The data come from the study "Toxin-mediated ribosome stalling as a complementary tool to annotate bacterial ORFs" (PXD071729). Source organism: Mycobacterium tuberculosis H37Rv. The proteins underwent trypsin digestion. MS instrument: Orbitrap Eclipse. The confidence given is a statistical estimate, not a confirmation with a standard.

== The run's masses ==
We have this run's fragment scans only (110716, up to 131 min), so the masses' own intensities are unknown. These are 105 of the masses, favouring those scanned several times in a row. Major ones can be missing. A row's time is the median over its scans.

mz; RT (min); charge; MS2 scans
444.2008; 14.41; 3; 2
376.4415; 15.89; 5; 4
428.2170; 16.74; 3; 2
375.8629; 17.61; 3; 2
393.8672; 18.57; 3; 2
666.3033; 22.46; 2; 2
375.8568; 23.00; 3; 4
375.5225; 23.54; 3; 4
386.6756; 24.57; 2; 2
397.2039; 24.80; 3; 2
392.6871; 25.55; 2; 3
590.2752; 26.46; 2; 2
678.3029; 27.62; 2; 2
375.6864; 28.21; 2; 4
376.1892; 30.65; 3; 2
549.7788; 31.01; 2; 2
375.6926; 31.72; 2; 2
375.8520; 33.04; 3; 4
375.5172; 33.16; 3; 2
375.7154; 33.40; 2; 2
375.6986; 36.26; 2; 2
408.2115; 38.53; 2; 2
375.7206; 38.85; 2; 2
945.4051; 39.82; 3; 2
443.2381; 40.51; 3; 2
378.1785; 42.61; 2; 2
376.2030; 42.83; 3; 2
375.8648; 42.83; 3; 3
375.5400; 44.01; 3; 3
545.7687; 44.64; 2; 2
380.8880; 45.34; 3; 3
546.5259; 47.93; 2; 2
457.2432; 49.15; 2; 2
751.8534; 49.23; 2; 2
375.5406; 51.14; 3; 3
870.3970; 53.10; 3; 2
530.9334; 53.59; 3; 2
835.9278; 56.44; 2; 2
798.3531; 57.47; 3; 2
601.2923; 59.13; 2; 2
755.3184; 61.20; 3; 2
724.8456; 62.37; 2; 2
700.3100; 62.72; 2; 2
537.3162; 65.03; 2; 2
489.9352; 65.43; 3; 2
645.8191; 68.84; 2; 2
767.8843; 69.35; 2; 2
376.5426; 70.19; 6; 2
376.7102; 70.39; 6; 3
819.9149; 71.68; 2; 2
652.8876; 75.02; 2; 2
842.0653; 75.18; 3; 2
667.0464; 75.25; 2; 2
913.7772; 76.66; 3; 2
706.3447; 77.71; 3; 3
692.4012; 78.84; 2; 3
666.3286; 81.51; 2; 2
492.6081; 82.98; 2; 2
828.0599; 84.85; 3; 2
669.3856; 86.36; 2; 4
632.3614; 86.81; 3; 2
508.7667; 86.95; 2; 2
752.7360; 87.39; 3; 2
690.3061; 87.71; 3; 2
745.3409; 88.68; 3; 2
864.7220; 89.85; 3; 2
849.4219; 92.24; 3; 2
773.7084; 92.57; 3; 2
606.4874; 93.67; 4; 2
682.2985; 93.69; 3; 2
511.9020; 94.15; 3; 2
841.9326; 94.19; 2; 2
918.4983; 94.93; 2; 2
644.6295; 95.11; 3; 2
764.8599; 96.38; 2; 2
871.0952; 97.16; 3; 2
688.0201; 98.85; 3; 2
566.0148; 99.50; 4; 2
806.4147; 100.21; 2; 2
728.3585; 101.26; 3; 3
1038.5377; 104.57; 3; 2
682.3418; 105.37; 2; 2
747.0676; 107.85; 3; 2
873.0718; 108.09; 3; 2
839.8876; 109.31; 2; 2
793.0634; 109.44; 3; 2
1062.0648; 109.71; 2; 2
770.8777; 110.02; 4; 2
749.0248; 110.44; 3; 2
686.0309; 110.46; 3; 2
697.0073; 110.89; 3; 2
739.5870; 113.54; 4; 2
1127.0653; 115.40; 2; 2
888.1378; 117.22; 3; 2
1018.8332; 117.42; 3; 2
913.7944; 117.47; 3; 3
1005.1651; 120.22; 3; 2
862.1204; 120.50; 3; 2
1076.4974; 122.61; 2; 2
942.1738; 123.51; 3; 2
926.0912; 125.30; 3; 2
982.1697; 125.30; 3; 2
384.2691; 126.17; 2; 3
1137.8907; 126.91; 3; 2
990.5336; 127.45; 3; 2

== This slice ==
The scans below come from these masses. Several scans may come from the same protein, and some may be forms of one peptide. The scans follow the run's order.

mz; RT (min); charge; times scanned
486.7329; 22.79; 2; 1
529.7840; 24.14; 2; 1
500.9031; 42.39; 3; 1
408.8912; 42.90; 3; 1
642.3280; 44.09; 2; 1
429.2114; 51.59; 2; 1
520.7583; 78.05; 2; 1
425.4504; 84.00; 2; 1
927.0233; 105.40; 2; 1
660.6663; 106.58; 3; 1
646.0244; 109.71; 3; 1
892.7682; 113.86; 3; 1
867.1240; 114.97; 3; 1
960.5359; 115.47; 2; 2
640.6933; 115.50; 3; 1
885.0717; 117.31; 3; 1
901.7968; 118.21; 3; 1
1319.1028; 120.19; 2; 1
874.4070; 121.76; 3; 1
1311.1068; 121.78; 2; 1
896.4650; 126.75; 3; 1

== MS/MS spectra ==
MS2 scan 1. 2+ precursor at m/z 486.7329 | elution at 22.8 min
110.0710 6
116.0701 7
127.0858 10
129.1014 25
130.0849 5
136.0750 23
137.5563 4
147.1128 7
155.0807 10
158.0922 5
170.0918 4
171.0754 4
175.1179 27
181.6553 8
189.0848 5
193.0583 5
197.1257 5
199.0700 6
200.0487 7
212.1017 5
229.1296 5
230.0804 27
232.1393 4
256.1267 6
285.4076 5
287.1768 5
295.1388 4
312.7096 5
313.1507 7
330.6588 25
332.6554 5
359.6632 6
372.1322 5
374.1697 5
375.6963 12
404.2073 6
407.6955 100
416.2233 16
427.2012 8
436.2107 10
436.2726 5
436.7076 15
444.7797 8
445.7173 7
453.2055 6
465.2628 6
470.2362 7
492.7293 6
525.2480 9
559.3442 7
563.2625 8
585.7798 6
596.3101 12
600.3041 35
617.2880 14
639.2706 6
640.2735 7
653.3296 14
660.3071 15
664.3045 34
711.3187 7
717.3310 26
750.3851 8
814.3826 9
Possible sequences: {"TGPGPM[Oxidation]GPSR": "confident"}
Source protein: Probable enoyl-CoA hydratase EchA5 (Enoyl hydrase) (Unsaturated acyl-CoA hydratase) (Crotonase) (echA5, I6Y4E8)
Matched peaks:
175.1179  y1
416.2233  y4
563.2625  y5
660.3071  y6
330.6588  y6²⁺
717.3310  y7
814.3826  y8
407.6955  y8²⁺
436.2107  y9²⁺
256.1267  b3
313.1507  b4
711.3187  b8
158.0922  y1-NH3
596.3101  y6-CH4SO
653.3296  y7-CH4SO
750.3851  y8-CH4SO
375.6963  y8-CH4SO²⁺
404.2073  y9-CH4SO²⁺
427.2012  y9-H2O²⁺
295.1388  b4-H2O
212.1017  internal-GPG

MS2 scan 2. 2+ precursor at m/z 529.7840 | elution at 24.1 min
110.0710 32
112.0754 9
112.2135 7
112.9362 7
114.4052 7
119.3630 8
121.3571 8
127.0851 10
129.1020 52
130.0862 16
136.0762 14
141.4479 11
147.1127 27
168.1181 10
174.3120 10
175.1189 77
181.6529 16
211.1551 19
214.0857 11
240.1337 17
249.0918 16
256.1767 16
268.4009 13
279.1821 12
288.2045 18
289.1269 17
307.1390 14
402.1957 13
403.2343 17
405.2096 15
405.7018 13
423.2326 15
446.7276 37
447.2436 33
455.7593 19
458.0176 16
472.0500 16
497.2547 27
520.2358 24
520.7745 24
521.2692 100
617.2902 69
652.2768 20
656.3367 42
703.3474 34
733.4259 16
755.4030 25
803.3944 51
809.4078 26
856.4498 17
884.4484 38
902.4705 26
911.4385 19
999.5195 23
Possible sequences: {"RVPSSEVER": "fairly confident"}
Source protein: Possible transcriptional regulatory protein (Rv0744c, O53807)
Matched peaks:
175.1189  y1
403.2343  y3
803.3944  y7
402.1957  y7²⁺
902.4705  y8
256.1767  b2
656.3367  b6
755.4030  b7
884.4484  b8
423.2326  b4-NH3
856.4498  a8
520.7745  precursor-H2O²⁺
521.2692  precursor-NH3²⁺

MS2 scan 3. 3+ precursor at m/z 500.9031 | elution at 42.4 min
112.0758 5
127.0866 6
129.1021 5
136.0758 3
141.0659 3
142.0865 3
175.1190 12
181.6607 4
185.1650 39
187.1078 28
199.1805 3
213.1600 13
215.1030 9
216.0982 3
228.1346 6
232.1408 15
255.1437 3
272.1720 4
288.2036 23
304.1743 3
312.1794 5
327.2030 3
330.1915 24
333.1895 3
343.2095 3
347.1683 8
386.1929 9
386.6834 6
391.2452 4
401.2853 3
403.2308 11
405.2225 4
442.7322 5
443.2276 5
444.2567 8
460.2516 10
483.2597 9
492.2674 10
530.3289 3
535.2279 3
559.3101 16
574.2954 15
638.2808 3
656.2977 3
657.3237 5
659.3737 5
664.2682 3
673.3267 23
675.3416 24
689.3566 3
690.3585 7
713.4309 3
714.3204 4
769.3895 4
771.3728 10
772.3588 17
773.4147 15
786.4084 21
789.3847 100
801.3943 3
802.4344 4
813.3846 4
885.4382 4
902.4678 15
Possible sequences: {"ADC[Carbamidomethyl]QIVVTDADHR at M+1": "tentative"}
Source protein: Medium/long-chain-fatty-acid--CoA ligase FadD17 (fadD1, P72007), if the peptide is right
Matched peaks:
175.1190  y1
312.1794  y2
714.3204  y6
813.3846  y7
657.3237  y11²⁺

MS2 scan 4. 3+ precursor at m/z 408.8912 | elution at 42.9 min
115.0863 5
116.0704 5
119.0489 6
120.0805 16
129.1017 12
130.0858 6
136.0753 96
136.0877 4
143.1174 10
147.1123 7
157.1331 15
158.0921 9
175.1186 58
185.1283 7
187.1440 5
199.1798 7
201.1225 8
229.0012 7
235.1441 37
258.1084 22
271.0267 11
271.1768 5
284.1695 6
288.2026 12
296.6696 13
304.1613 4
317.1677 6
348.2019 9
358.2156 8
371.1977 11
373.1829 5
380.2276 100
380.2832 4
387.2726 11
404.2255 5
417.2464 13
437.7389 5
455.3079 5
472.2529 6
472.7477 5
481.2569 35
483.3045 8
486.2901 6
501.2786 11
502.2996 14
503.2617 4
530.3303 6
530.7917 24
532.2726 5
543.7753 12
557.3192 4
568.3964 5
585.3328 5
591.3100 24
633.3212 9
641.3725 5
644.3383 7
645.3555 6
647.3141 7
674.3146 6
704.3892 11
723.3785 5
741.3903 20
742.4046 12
Possible sequences: {"IAADLPSTATHK": "fairly confident"}
Source protein: Medium/long-chain-fatty-acid--CoA ligase FadD17 (fadD1, P72007)
Matched peaks:
147.1123  y1
284.1695  y2
644.3383  y6
741.3903  y7
185.1283  b2
371.1977  b4
129.1017  y1-H2O
130.0858  y1-NH3
723.3785  y7-H2O
157.1331  a2

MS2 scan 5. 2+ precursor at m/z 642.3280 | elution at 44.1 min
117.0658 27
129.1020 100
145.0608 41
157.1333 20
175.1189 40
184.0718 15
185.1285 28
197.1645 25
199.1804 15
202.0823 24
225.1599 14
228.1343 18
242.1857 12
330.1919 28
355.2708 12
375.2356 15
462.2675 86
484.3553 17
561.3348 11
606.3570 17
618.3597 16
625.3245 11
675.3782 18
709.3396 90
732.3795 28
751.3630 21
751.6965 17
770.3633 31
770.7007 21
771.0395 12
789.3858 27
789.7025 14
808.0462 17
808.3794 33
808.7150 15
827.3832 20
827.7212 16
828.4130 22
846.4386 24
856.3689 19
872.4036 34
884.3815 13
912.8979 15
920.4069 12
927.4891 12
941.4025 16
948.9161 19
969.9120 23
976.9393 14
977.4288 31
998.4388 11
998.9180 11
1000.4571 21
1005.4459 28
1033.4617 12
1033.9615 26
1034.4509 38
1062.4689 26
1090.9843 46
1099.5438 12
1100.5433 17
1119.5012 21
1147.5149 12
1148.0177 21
Possible sequences: {"IAVQYPGQHDR": "confident"}
Source protein: Thioesterase TesA (tesA, P9WQD5)
Matched peaks:
175.1189  y1
709.3396  y6
872.4036  y7
1000.4571  y8
185.1285  b2
157.1333  a2

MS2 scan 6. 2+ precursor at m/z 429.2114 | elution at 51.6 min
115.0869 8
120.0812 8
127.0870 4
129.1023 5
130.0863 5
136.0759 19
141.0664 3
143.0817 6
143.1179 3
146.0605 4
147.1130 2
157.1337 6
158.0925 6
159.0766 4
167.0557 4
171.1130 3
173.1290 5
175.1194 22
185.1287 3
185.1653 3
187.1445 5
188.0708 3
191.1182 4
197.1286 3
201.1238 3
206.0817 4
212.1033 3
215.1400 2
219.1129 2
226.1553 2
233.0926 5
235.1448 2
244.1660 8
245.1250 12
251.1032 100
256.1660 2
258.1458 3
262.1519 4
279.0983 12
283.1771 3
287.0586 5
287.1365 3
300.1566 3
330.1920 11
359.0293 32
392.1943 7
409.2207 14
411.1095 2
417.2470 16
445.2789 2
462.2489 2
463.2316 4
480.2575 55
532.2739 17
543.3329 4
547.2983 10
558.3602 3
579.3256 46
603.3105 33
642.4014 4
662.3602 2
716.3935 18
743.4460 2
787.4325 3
Possible sequences: {"DYVAFSR": "confident"}
Source protein: Thioesterase TesA (tesA, P9WQD5)
Matched peaks:
175.1194  y1
262.1519  y2
409.2207  y3
480.2575  y4
579.3256  y5
279.0983  b2
158.0925  y1-NH3
245.1250  y2-NH3
392.1943  y3-NH3
462.2489  y4-H2O
463.2316  y4-NH3
251.1032  a2
143.1179  internal-VA-CO
171.1130  internal-VA
191.1182  internal-AF-CO
219.1129  internal-AF
120.0812  imm. F
136.0759  imm. Y

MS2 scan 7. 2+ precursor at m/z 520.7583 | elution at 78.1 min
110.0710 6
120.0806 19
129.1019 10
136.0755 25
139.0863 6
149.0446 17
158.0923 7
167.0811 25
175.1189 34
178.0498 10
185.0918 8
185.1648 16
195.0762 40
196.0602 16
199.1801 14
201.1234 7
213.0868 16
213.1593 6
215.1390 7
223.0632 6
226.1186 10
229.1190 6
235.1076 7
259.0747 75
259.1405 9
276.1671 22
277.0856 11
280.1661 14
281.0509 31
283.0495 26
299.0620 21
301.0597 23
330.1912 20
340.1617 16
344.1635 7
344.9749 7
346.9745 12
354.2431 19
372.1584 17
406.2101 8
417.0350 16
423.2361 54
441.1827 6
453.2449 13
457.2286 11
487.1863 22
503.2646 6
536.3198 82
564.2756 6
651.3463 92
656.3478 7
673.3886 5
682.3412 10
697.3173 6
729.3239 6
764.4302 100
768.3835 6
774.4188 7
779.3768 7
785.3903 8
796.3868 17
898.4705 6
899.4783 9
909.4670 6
Possible sequences: {"EM[Oxidation]LDLFTR": "confident"}
Source protein: Thioesterase TesA (tesA, P9WQD5)
Matched peaks:
175.1189  y1
276.1671  y2
423.2361  y3
536.3198  y4
651.3463  y5
764.4302  y6
277.0856  b2
158.0923  y1-NH3
259.1405  y2-NH3
406.2101  y3-NH3
213.0868  b2-CH4SO
259.0747  b2-H2O
372.1584  b3-H2O
487.1863  b4-H2O
201.1234  internal-LD-CO
229.1190  internal-LD
120.0806  imm. F

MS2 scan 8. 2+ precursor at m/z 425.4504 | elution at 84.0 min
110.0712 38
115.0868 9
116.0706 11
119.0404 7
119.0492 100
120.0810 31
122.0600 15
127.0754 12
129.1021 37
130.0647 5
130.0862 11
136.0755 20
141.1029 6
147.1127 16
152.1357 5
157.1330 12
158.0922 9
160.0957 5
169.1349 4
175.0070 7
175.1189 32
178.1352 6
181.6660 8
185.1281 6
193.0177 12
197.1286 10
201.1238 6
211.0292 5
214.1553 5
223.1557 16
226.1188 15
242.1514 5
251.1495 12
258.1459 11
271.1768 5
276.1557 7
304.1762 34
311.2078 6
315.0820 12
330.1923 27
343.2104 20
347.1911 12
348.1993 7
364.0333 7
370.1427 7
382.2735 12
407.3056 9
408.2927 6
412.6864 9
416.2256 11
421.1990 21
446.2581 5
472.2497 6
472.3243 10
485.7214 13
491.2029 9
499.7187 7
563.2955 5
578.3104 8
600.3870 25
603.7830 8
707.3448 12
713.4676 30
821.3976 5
Possible sequences: no reliable match

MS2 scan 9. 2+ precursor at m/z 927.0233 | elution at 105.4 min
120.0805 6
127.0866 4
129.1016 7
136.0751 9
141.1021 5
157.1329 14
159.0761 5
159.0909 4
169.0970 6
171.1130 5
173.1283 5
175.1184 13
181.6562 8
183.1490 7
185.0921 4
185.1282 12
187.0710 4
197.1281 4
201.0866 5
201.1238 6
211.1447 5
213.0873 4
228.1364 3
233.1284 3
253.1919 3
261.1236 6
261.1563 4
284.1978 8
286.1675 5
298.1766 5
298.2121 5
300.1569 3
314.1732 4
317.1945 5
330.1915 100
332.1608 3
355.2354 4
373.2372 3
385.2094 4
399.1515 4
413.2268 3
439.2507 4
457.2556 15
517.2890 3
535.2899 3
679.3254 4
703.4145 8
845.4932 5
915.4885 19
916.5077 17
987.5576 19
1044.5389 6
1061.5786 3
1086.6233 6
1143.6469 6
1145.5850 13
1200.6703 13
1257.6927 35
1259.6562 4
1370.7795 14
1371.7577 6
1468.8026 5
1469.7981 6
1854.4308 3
Possible sequences: {"ALLSPLLTEPDTVVSAAR": "confident"}
Source protein: Possible transcriptional regulatory protein (Rv0744c, O53807)
Matched peaks:
175.1184  y1
317.1945  y3
703.4145  y7
915.4885  y9
1044.5389  y10
1145.5850  y11
1371.7577  y13
1468.8026  y14
185.1282  b2
298.2121  b3
157.1329  a2
1469.7981  y14+i
Probable second peptide in the scan: ALVAELGGGVAANITSIAAR (2+, m/z 927.53): b3 284.1978, b4 355.2354, y10 987.5576, y11 1086.6233, y12 1143.6469, y13 1200.6703, y14 1257.6927, y15 1370.7795

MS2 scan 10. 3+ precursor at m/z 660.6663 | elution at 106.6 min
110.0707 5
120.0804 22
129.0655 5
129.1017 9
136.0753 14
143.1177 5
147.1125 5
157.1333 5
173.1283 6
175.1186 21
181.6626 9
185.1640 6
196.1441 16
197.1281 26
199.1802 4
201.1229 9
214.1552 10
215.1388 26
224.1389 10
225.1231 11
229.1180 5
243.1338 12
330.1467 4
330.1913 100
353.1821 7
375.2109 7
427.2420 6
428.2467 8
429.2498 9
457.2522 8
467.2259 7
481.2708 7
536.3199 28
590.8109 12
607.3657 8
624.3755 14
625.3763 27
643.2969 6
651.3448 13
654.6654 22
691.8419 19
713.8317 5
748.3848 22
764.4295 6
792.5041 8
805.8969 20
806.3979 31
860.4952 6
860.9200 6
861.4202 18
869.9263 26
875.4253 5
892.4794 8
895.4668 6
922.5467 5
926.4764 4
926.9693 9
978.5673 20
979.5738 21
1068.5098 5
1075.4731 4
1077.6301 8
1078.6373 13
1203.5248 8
Relative to scan 7, the neutral mass is about 939.48 Da heavier. Recurring here: scan 7's y1, y4, y5 and y6.
Possible sequences: {"QLQDLSDREMLDLFTR": "confident"}
Source protein: Thioesterase TesA (tesA, P9WQD5)
Matched peaks:
175.1186  y1
536.3199  y4
651.3448  y5
764.4295  y6
895.4668  y7
590.8109  y9²⁺
691.8419  y11²⁺
748.3848  y12²⁺
805.8969  y13²⁺
869.9263  y14²⁺
926.4764  y15²⁺
860.9200  y14-H2O²⁺
861.4202  y14-NH3²⁺
224.1389  b2-H2O
225.1231  b2-NH3
353.1821  b3-NH3
467.2259  b4-H2O
1068.5098  b9-NH3
713.8317  b12-H2O²⁺
214.1552  a2
654.6654  precursor-H2O³⁺
120.0804  imm. F
806.3979  y13²⁺+i

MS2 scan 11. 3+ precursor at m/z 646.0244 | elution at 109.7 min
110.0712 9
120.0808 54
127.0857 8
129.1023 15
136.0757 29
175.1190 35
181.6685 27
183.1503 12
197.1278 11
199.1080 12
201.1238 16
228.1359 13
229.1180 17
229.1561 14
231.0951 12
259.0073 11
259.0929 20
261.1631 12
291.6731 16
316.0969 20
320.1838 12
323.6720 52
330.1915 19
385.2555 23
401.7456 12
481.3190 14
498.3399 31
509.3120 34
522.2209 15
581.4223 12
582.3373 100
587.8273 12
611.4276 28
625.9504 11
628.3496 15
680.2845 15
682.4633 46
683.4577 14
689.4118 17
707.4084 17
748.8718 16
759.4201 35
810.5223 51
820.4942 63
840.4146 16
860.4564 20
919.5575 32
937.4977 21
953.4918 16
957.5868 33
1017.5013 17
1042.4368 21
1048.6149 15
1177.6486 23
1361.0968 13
Possible sequences: {"APLNLPTLVEELPM[Oxidation]VQR": "confident"}
Source protein: Methyltransferase type 12 domain-containing protein (Rv2954c, I6X5U4)
Matched peaks:
175.1190  y1
323.6720  y5²⁺
759.4201  y6
1017.5013  y8
509.3120  b5
707.4084  b7
820.4942  b8
919.5575  b9
1048.6149  b10
1177.6486  b11
582.3373  y5-CH4SO
291.6731  y5-CH4SO²⁺

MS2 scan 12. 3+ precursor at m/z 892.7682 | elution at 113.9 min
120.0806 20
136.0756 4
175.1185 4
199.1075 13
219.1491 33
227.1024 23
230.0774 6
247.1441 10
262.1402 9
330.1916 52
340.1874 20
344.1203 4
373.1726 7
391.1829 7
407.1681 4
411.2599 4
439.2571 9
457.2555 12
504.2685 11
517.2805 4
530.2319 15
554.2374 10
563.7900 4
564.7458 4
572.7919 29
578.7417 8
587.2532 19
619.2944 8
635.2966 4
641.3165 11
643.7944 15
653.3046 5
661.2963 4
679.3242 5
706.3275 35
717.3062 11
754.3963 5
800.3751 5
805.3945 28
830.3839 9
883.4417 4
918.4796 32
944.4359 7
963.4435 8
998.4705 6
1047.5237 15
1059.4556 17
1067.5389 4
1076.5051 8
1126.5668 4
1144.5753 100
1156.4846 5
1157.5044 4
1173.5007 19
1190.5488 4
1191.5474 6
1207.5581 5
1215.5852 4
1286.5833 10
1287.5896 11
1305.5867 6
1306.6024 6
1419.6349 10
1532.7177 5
Possible sequences: {"VFPGDHFYLNDNLPELVSDIEDK": "confident"}
Source protein: Thioesterase TesA (tesA, P9WQD5)
Matched peaks:
262.1402  y2
391.1829  y3
504.2685  y4
619.2944  y5
706.3275  y6
805.3945  y7
918.4796  y8
1047.5237  y9
1144.5753  y10
572.7919  y10²⁺
1215.5852  y21²⁺
247.1441  b2
653.3046  b6
800.3751  b7
963.4435  b8
1305.5867  b11
1419.6349  b12
1532.7177  b13
373.1726  y3-H2O
1126.5668  y10-H2O
563.7900  y10-H2O²⁺
635.2966  b6-H2O
1287.5896  b11-H2O
219.1491  a2
199.1075  internal-PE-CO
227.1024  internal-PE
230.0774  internal-ND
340.1874  internal-LPE
344.1203  internal-NDN
407.1681  internal-PGDH
439.2571  internal-PELV
554.2374  internal-PGDHF
641.3165  internal-PELVSD
120.0806  imm. F
136.0756  imm. Y

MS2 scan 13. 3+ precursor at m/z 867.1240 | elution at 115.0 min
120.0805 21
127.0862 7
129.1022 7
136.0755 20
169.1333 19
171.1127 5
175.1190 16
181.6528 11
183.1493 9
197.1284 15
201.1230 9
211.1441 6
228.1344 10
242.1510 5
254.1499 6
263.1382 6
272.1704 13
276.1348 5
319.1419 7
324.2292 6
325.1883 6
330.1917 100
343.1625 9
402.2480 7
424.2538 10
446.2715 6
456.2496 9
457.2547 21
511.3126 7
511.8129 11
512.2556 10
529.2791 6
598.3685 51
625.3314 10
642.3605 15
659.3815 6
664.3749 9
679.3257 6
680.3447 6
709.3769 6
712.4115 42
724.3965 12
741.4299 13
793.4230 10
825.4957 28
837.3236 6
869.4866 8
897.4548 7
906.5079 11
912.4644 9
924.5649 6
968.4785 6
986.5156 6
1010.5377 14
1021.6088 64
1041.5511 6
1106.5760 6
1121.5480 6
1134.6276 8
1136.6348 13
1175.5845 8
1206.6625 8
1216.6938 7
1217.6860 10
Possible sequences: {"LSALHQW[Trp->Kynurenin]GLPESAALDLEFASIAR": "doubtful"}
Source protein: Probable enoyl-CoA hydratase EchA5 (Enoyl hydrase) (Unsaturated acyl-CoA hydratase) (Crotonase) (echA5, I6Y4E8), if the peptide is right
Matched peaks:
175.1190  y1
446.2715  y4
664.3749  y6
793.4230  y7
906.5079  y8
1134.6276  y10
201.1230  b2
897.4548  b8
1010.5377  b9
968.4785  b18²⁺
254.1499  b3-H2O
120.0805  imm. F

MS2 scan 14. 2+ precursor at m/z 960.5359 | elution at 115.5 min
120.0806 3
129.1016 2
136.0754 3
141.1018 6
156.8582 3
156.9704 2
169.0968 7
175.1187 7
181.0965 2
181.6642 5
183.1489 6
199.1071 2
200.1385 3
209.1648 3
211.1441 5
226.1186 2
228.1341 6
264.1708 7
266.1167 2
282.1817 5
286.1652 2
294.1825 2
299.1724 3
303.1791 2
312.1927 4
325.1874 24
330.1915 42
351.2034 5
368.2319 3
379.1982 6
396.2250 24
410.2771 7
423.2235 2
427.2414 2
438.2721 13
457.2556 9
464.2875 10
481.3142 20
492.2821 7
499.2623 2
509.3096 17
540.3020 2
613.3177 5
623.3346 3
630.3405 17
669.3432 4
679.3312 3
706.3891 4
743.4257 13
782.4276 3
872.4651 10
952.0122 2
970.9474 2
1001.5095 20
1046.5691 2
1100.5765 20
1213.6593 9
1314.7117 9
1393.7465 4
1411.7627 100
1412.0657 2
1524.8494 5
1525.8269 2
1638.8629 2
Compared with scan 11, the neutral mass is about 15.99 Da lighter. The peaks in common include scan 11's b5 and y1. Shifted by that mass: that scan's y6 to 743.4257, y8 to 1001.5095.
Possible sequences: {"APLNLPTLVEELPMVQR": "confident"}
Source protein: Methyltransferase type 12 domain-containing protein (Rv2954c, I6X5U4)
Matched peaks:
175.1187  y1
303.1791  y2
630.3405  y5
743.4257  y6
872.4651  y7
1001.5095  y8
1100.5765  y9
1213.6593  y10
1314.7117  y11
1411.7627  y12
706.3891  y12²⁺
1524.8494  y13
169.0968  b2
282.1817  b3
396.2250  b4
509.3096  b5
613.3177  y5-NH3
1393.7465  y12-H2O
264.1708  b3-H2O
379.1982  b4-NH3
492.2821  b5-NH3
141.1018  a2
368.2319  a4
481.3142  a5
181.0965  internal-PT-H2O
183.1489  internal-PL-CO
199.1071  internal-PT
200.1385  internal-LN-CO
211.1441  internal-PL
228.1341  internal-LN
294.1825  internal-LPT-H2O
312.1927  internal-LPT
325.1874  internal-PLN
438.2721  internal-PLNL
540.3020  internal-PTLVE
669.3432  internal-PTLVEE

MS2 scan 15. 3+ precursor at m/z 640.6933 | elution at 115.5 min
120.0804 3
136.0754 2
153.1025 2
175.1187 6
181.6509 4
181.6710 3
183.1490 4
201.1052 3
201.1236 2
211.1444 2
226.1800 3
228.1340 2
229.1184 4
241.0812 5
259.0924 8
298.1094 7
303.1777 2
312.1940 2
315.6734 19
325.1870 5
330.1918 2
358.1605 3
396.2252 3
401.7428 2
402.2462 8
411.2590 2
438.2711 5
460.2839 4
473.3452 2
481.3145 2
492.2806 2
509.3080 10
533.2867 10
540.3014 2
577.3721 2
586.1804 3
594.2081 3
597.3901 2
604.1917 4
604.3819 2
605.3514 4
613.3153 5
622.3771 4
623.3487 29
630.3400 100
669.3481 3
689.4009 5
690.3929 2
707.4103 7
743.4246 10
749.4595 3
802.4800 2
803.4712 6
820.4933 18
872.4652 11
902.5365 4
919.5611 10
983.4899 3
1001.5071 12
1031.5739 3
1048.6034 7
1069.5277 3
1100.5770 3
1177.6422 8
The same neutral mass as scan 14, at another charge and at about the same time. Shared peaks include that scan's b5, y1, y2, y5, y6, y7, y8 and y9.
Possible sequences: {"APLNLPTLVEELPMVQR": "confident"}
Source protein: Methyltransferase type 12 domain-containing protein (Rv2954c, I6X5U4)
Matched peaks:
175.1187  y1
303.1777  y2
402.2462  y3
533.2867  y4
630.3400  y5
315.6734  y5²⁺
743.4246  y6
872.4652  y7
1001.5071  y8
1100.5770  y9
396.2252  b4
509.3080  b5
707.4103  b7
820.4933  b8
919.5611  b9
1048.6034  b10
1177.6422  b11
613.3153  y5-NH3
983.4899  y8-H2O
492.2806  b5-NH3
689.4009  b7-H2O
802.4800  b8-H2O
803.4712  b8-NH3
902.5365  b9-NH3
1031.5739  b10-NH3
481.3145  a5
183.1490  internal-PL-CO
201.1236  internal-VE-CO
211.1444  internal-PL
228.1340  internal-LN
229.1184  internal-VE
241.0812  internal-EE-H2O
259.0924  internal-EE
312.1940  internal-LPT
325.1870  internal-PLN
358.1605  internal-VEE
411.2590  internal-PTLV
438.2711  internal-PLNL
540.3014  internal-PTLVE
669.3481  internal-PTLVEE

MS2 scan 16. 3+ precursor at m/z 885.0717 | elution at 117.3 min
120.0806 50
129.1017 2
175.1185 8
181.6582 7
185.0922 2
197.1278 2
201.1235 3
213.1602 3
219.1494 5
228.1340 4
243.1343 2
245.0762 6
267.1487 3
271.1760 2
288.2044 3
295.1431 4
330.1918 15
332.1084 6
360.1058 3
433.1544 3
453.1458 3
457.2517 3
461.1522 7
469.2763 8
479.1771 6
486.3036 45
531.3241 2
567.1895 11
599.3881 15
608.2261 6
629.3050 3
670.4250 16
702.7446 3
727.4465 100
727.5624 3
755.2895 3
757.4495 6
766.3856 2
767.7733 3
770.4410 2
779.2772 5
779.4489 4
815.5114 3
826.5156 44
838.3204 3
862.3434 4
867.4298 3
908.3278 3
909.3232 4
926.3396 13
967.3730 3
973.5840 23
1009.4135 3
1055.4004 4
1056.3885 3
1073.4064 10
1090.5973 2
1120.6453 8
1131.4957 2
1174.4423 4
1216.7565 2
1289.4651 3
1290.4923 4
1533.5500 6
Possible sequences: {"M[Oxidation]TGM[Oxidation]NPDFFTDDEFFVGALPTLR": "confident"}
Source protein: Thioesterase TesA (tesA, P9WQD5)
Matched peaks:
175.1185  y1
288.2044  y2
486.3036  y4
599.3881  y5
670.4250  y6
727.4465  y7
826.5156  y8
973.5840  y9
1120.6453  y10
453.1458  b4
567.1895  b5
779.2772  b7
926.3396  b8
1073.4064  b9
1533.5500  b13
271.1760  y2-NH3
469.2763  y4-NH3
185.0922  b2-CH4SO
862.3434  b8-CH4SO
908.3278  b8-H2O
1009.4135  b9-CH4SO
1055.4004  b9-H2O
1056.3885  b9-NH3
228.1340  internal-VGA
245.0762  internal-DE
267.1487  internal-FF-CO
295.1431  internal-FF
332.1084  internal-TDD
360.1058  internal-DDE
461.1522  internal-TDDE
479.1771  internal-FTDD
120.0806  imm. F

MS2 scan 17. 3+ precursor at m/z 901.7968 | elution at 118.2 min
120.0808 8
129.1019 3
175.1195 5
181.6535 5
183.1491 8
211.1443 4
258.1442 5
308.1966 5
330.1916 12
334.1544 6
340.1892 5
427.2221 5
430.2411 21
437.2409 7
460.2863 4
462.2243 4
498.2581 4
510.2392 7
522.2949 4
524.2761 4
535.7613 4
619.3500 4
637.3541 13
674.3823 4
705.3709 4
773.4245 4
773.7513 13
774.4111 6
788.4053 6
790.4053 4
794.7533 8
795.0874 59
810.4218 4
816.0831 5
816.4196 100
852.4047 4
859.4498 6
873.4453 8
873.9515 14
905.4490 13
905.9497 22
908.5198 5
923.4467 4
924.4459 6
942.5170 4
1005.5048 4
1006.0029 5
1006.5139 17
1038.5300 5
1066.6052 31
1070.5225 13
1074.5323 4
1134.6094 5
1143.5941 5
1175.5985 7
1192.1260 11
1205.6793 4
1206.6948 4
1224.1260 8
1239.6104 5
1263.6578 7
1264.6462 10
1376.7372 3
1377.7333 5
Possible sequences: {"SGLPPLESIPTLADEIFAM[Oxidation]M[Oxidation]KPSAR": "fairly confident"}
Source protein: Thioesterase TesA (tesA, P9WQD5)
Matched peaks:
175.1195  y1
430.2411  y4
705.3709  y6
852.4047  y7
923.4467  y8
462.2243  y8²⁺
1070.5225  y9
535.7613  y9²⁺
905.4490  y16²⁺
1005.5048  y18²⁺
816.0831  y22³⁺
258.1442  b3
1205.6793  b12
788.4053  y7-CH4SO
859.4498  y8-CH4SO
1006.5139  y9-CH4SO
873.4453  y16-CH4SO²⁺
120.0808  imm. F
873.9515  y16-CH4SO²⁺+i
905.9497  y16²⁺+i
1006.0029  y18²⁺+i

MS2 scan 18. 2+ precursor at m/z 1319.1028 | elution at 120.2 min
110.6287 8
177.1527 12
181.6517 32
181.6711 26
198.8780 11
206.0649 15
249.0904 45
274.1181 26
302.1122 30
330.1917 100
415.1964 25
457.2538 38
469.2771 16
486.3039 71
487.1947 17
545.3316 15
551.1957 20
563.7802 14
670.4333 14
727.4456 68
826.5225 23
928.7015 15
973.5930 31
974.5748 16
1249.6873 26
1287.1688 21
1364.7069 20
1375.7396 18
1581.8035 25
Against scan 16, this peptide measures about 16.00 Da lighter. The peaks in common include scan 16's y4, y6, y7, y8 and y9. Moved by the same mass: that scan's b5 to 551.1957.
Possible sequences: {"M[Oxidation]TGMNPDFFTDDEFFVGALPTLR": "leaning", "MTGM[Oxidation]NPDFFTDDEFFVGALPTLR": "doubtful"}
Source protein: Thioesterase TesA (tesA, P9WQD5)
Matched peaks, taking the likeliest candidate:
486.3039  y4
670.4333  y6
727.4456  y7
826.5225  y8
973.5930  y9
1249.6873  y11
1364.7069  y12
249.0904  b2
551.1957  b5
469.2771  y4-NH3
487.1947  b5-CH4SO

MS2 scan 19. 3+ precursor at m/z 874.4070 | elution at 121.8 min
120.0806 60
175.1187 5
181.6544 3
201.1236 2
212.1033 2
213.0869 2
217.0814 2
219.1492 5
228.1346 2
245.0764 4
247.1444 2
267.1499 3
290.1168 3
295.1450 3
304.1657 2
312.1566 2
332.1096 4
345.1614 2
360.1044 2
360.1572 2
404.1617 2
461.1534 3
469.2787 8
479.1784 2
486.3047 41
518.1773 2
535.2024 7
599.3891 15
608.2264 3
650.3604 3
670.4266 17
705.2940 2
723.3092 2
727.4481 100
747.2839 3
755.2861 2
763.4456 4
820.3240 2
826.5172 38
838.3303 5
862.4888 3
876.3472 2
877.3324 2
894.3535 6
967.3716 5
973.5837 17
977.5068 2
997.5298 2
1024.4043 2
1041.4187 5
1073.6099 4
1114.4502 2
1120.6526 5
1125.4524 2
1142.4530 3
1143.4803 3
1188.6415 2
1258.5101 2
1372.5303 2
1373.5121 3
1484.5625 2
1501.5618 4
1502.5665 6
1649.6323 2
Against scan 16, this peptide measures about 31.99 Da lighter. Shared peaks include scan 16's y1, y4, y5, y6, y7, y8, y9 and y10. Shifted by that mass: scan 16's b5 to 535.2024, b7 to 747.2839, b8 to 894.3535, b9 to 1041.4187, b13 to 1501.5618.
Possible sequences: {"MTGMNPDFFTDDEFFVGALPTLR": "confident"}
Source protein: Thioesterase TesA (tesA, P9WQD5)
Matched peaks:
175.1187  y1
486.3047  y4
599.3891  y5
670.4266  y6
727.4481  y7
826.5172  y8
973.5837  y9
1120.6526  y10
290.1168  b3
535.2024  b5
747.2839  b7
894.3535  b8
1041.4187  b9
1372.5303  b12
1501.5618  b13
469.2787  y4-NH3
518.1773  b5-NH3
876.3472  b8-H2O
877.3324  b8-NH3
1125.4524  b10-NH3
212.1033  internal-NP
213.0869  internal-PD
217.0814  internal-TD
219.1492  internal-FV-CO
228.1346  internal-VGA
245.0764  internal-DE
247.1444  internal-FV
267.1499  internal-FF-CO
295.1450  internal-FF
304.1657  internal-FVG
332.1096  internal-TDD
360.1044  internal-DDE
360.1572  internal-PDF
404.1617  internal-TGMN
461.1534  internal-TDDE
479.1784  internal-FTDD
120.0806  imm. F
1502.5665  b13+i

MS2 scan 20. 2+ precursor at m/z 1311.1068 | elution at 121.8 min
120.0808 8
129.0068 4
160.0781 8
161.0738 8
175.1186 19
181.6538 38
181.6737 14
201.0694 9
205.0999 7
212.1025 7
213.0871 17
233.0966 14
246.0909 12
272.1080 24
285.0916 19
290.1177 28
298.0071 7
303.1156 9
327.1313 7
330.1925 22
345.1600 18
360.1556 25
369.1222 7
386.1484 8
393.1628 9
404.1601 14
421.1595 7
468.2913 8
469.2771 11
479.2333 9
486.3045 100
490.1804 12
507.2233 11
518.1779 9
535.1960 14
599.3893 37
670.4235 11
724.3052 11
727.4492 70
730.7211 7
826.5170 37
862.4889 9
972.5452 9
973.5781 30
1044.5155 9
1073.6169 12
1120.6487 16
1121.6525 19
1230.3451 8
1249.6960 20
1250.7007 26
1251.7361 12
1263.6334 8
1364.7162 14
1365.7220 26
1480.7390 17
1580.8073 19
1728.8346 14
Same neutral mass as scan 19, at another charge and at about the same time. The peaks in common include scan 19's y1, y4, y5, y6, y7, y8, y9 and y10.
Possible sequences: {"MTGMNPDFFTDDEFFVGALPTLR": "confident"}
Source protein: Thioesterase TesA (tesA, P9WQD5)
Matched peaks:
175.1186  y1
486.3045  y4
599.3893  y5
670.4235  y6
727.4492  y7
826.5170  y8
973.5781  y9
1120.6487  y10
1249.6960  y11
1364.7162  y12
1580.8073  y14
233.0966  b2
290.1177  b3
421.1595  b4
535.1960  b5
468.2913  y4-H2O
469.2771  y4-NH3
272.1080  b3-H2O
518.1779  b5-NH3
205.0999  a2
393.1628  a4
212.1025  internal-NP
213.0871  internal-PD
246.0909  internal-MN
303.1156  internal-GMN
327.1313  internal-NPD
360.1556  internal-PDF
404.1601  internal-TGMN
507.2233  internal-PDFF
120.0808  imm. F
1121.6525  y10+i
1250.7007  y11+i

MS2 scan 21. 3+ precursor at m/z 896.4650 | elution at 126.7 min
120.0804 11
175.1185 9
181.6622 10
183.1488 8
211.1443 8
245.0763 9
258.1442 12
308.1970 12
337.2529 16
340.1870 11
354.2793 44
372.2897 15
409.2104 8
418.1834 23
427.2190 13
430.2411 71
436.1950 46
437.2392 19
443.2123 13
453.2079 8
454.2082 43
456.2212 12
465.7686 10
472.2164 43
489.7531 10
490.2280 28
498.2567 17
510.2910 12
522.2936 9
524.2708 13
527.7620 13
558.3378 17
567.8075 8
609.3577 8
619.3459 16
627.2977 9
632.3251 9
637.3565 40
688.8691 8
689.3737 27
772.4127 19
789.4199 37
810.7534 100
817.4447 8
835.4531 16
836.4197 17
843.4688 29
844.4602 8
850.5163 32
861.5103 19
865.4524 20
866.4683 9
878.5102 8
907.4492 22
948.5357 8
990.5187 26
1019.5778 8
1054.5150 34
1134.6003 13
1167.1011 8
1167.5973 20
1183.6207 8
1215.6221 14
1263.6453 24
Compared with scan 17, the neutral mass is about 16.00 Da lighter. Shared peaks include scan 17's b3, y1 and y4. Moved by the same mass, divided by the ion's charge: that scan's y6 to 689.3737, y7 to 836.4197, y8 to 907.4492, y9 to 1054.5150, y9²⁺ to 527.7620.
Possible sequences: {"SGLPPLESIPTLADEIFAM[Oxidation]MKPSAR": "fairly confident"}
Source protein: Thioesterase TesA (tesA, P9WQD5)
Matched peaks:
175.1185  y1
430.2411  y4
558.3378  y5
689.3737  y6
836.4197  y7
907.4492  y8
1054.5150  y9
527.7620  y9²⁺
1167.5973  y10
1167.1011  y21²⁺
1215.6221  y22²⁺
810.7534  y22³⁺
258.1442  b3
772.4127  y7-CH4SO
990.5187  y9-CH4SO
1183.6207  y22-CH4SO²⁺
1263.6453  y23-NH3²⁺
308.1970  internal-LPP
340.1870  internal-PLE
427.2190  internal-PLES
437.2392  internal-PPLE
498.2567  internal-PTLAD
524.2708  internal-PPLES
627.2977  internal-PTLADE
637.3565  internal-PPLESI
120.0804  imm. F

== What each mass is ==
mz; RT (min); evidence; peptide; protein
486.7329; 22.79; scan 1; TGPGPM[Oxidation]GPSR; echA5
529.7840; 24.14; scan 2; RVPSSEVER; Possible transcriptional regulatory protein (O53807)
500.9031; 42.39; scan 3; ADC[Carbamidomethyl]QIVVTDADHR at M+1 (uncertain); fadD1, if the peptide is right
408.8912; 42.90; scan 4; IAADLPSTATHK; fadD1
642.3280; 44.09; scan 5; IAVQYPGQHDR; tesA
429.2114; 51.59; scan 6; DYVAFSR; tesA
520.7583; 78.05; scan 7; EM[Oxidation]LDLFTR; tesA
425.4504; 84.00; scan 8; not assigned; -
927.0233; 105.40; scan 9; ALLSPLLTEPDTVVSAAR; Possible transcriptional regulatory protein (O53807)
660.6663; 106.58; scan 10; QLQDLSDREMLDLFTR; tesA
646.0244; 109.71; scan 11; APLNLPTLVEELPM[Oxidation]VQR; Methyltransferase type 12 domain-containing protein (I6X5U4)
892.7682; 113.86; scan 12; VFPGDHFYLNDNLPELVSDIEDK; tesA
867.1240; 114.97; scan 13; LSALHQW[Trp->Kynurenin]GLPESAALDLEFASIAR (only a guess); echA5, if the peptide is right
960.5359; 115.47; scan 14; APLNLPTLVEELPMVQR; Methyltransferase type 12 domain-containing protein (I6X5U4)
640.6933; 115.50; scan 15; APLNLPTLVEELPMVQR; Methyltransferase type 12 domain-containing protein (I6X5U4)
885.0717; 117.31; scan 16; M[Oxidation]TGM[Oxidation]NPDFFTDDEFFVGALPTLR; tesA
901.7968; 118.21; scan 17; SGLPPLESIPTLADEIFAM[Oxidation]M[Oxidation]KPSAR; tesA
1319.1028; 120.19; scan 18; M[Oxidation]TGMNPDFFTDDEFFVGALPTLR (site uncertain); tesA
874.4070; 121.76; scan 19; MTGMNPDFFTDDEFFVGALPTLR; tesA
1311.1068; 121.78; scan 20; MTGMNPDFFTDDEFFVGALPTLR; tesA
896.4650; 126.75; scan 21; SGLPPLESIPTLADEIFAM[Oxidation]MKPSAR; tesA

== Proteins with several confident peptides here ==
- Scans 2 and 9: 2 peptides of Possible transcriptional regulatory protein (Rv0744c, O53807). These scans cover residues 40-48 and 67-84 of its 168 residues.
- Scans 5, 6, 7, 10, 12, 16, 17, 18, 19, 20 and 21: 7 peptides of Thioesterase TesA (tesA, P9WQD5). These scans cover residues 43-49, 58-93, 142-180 and 231-253 of its 261 residues.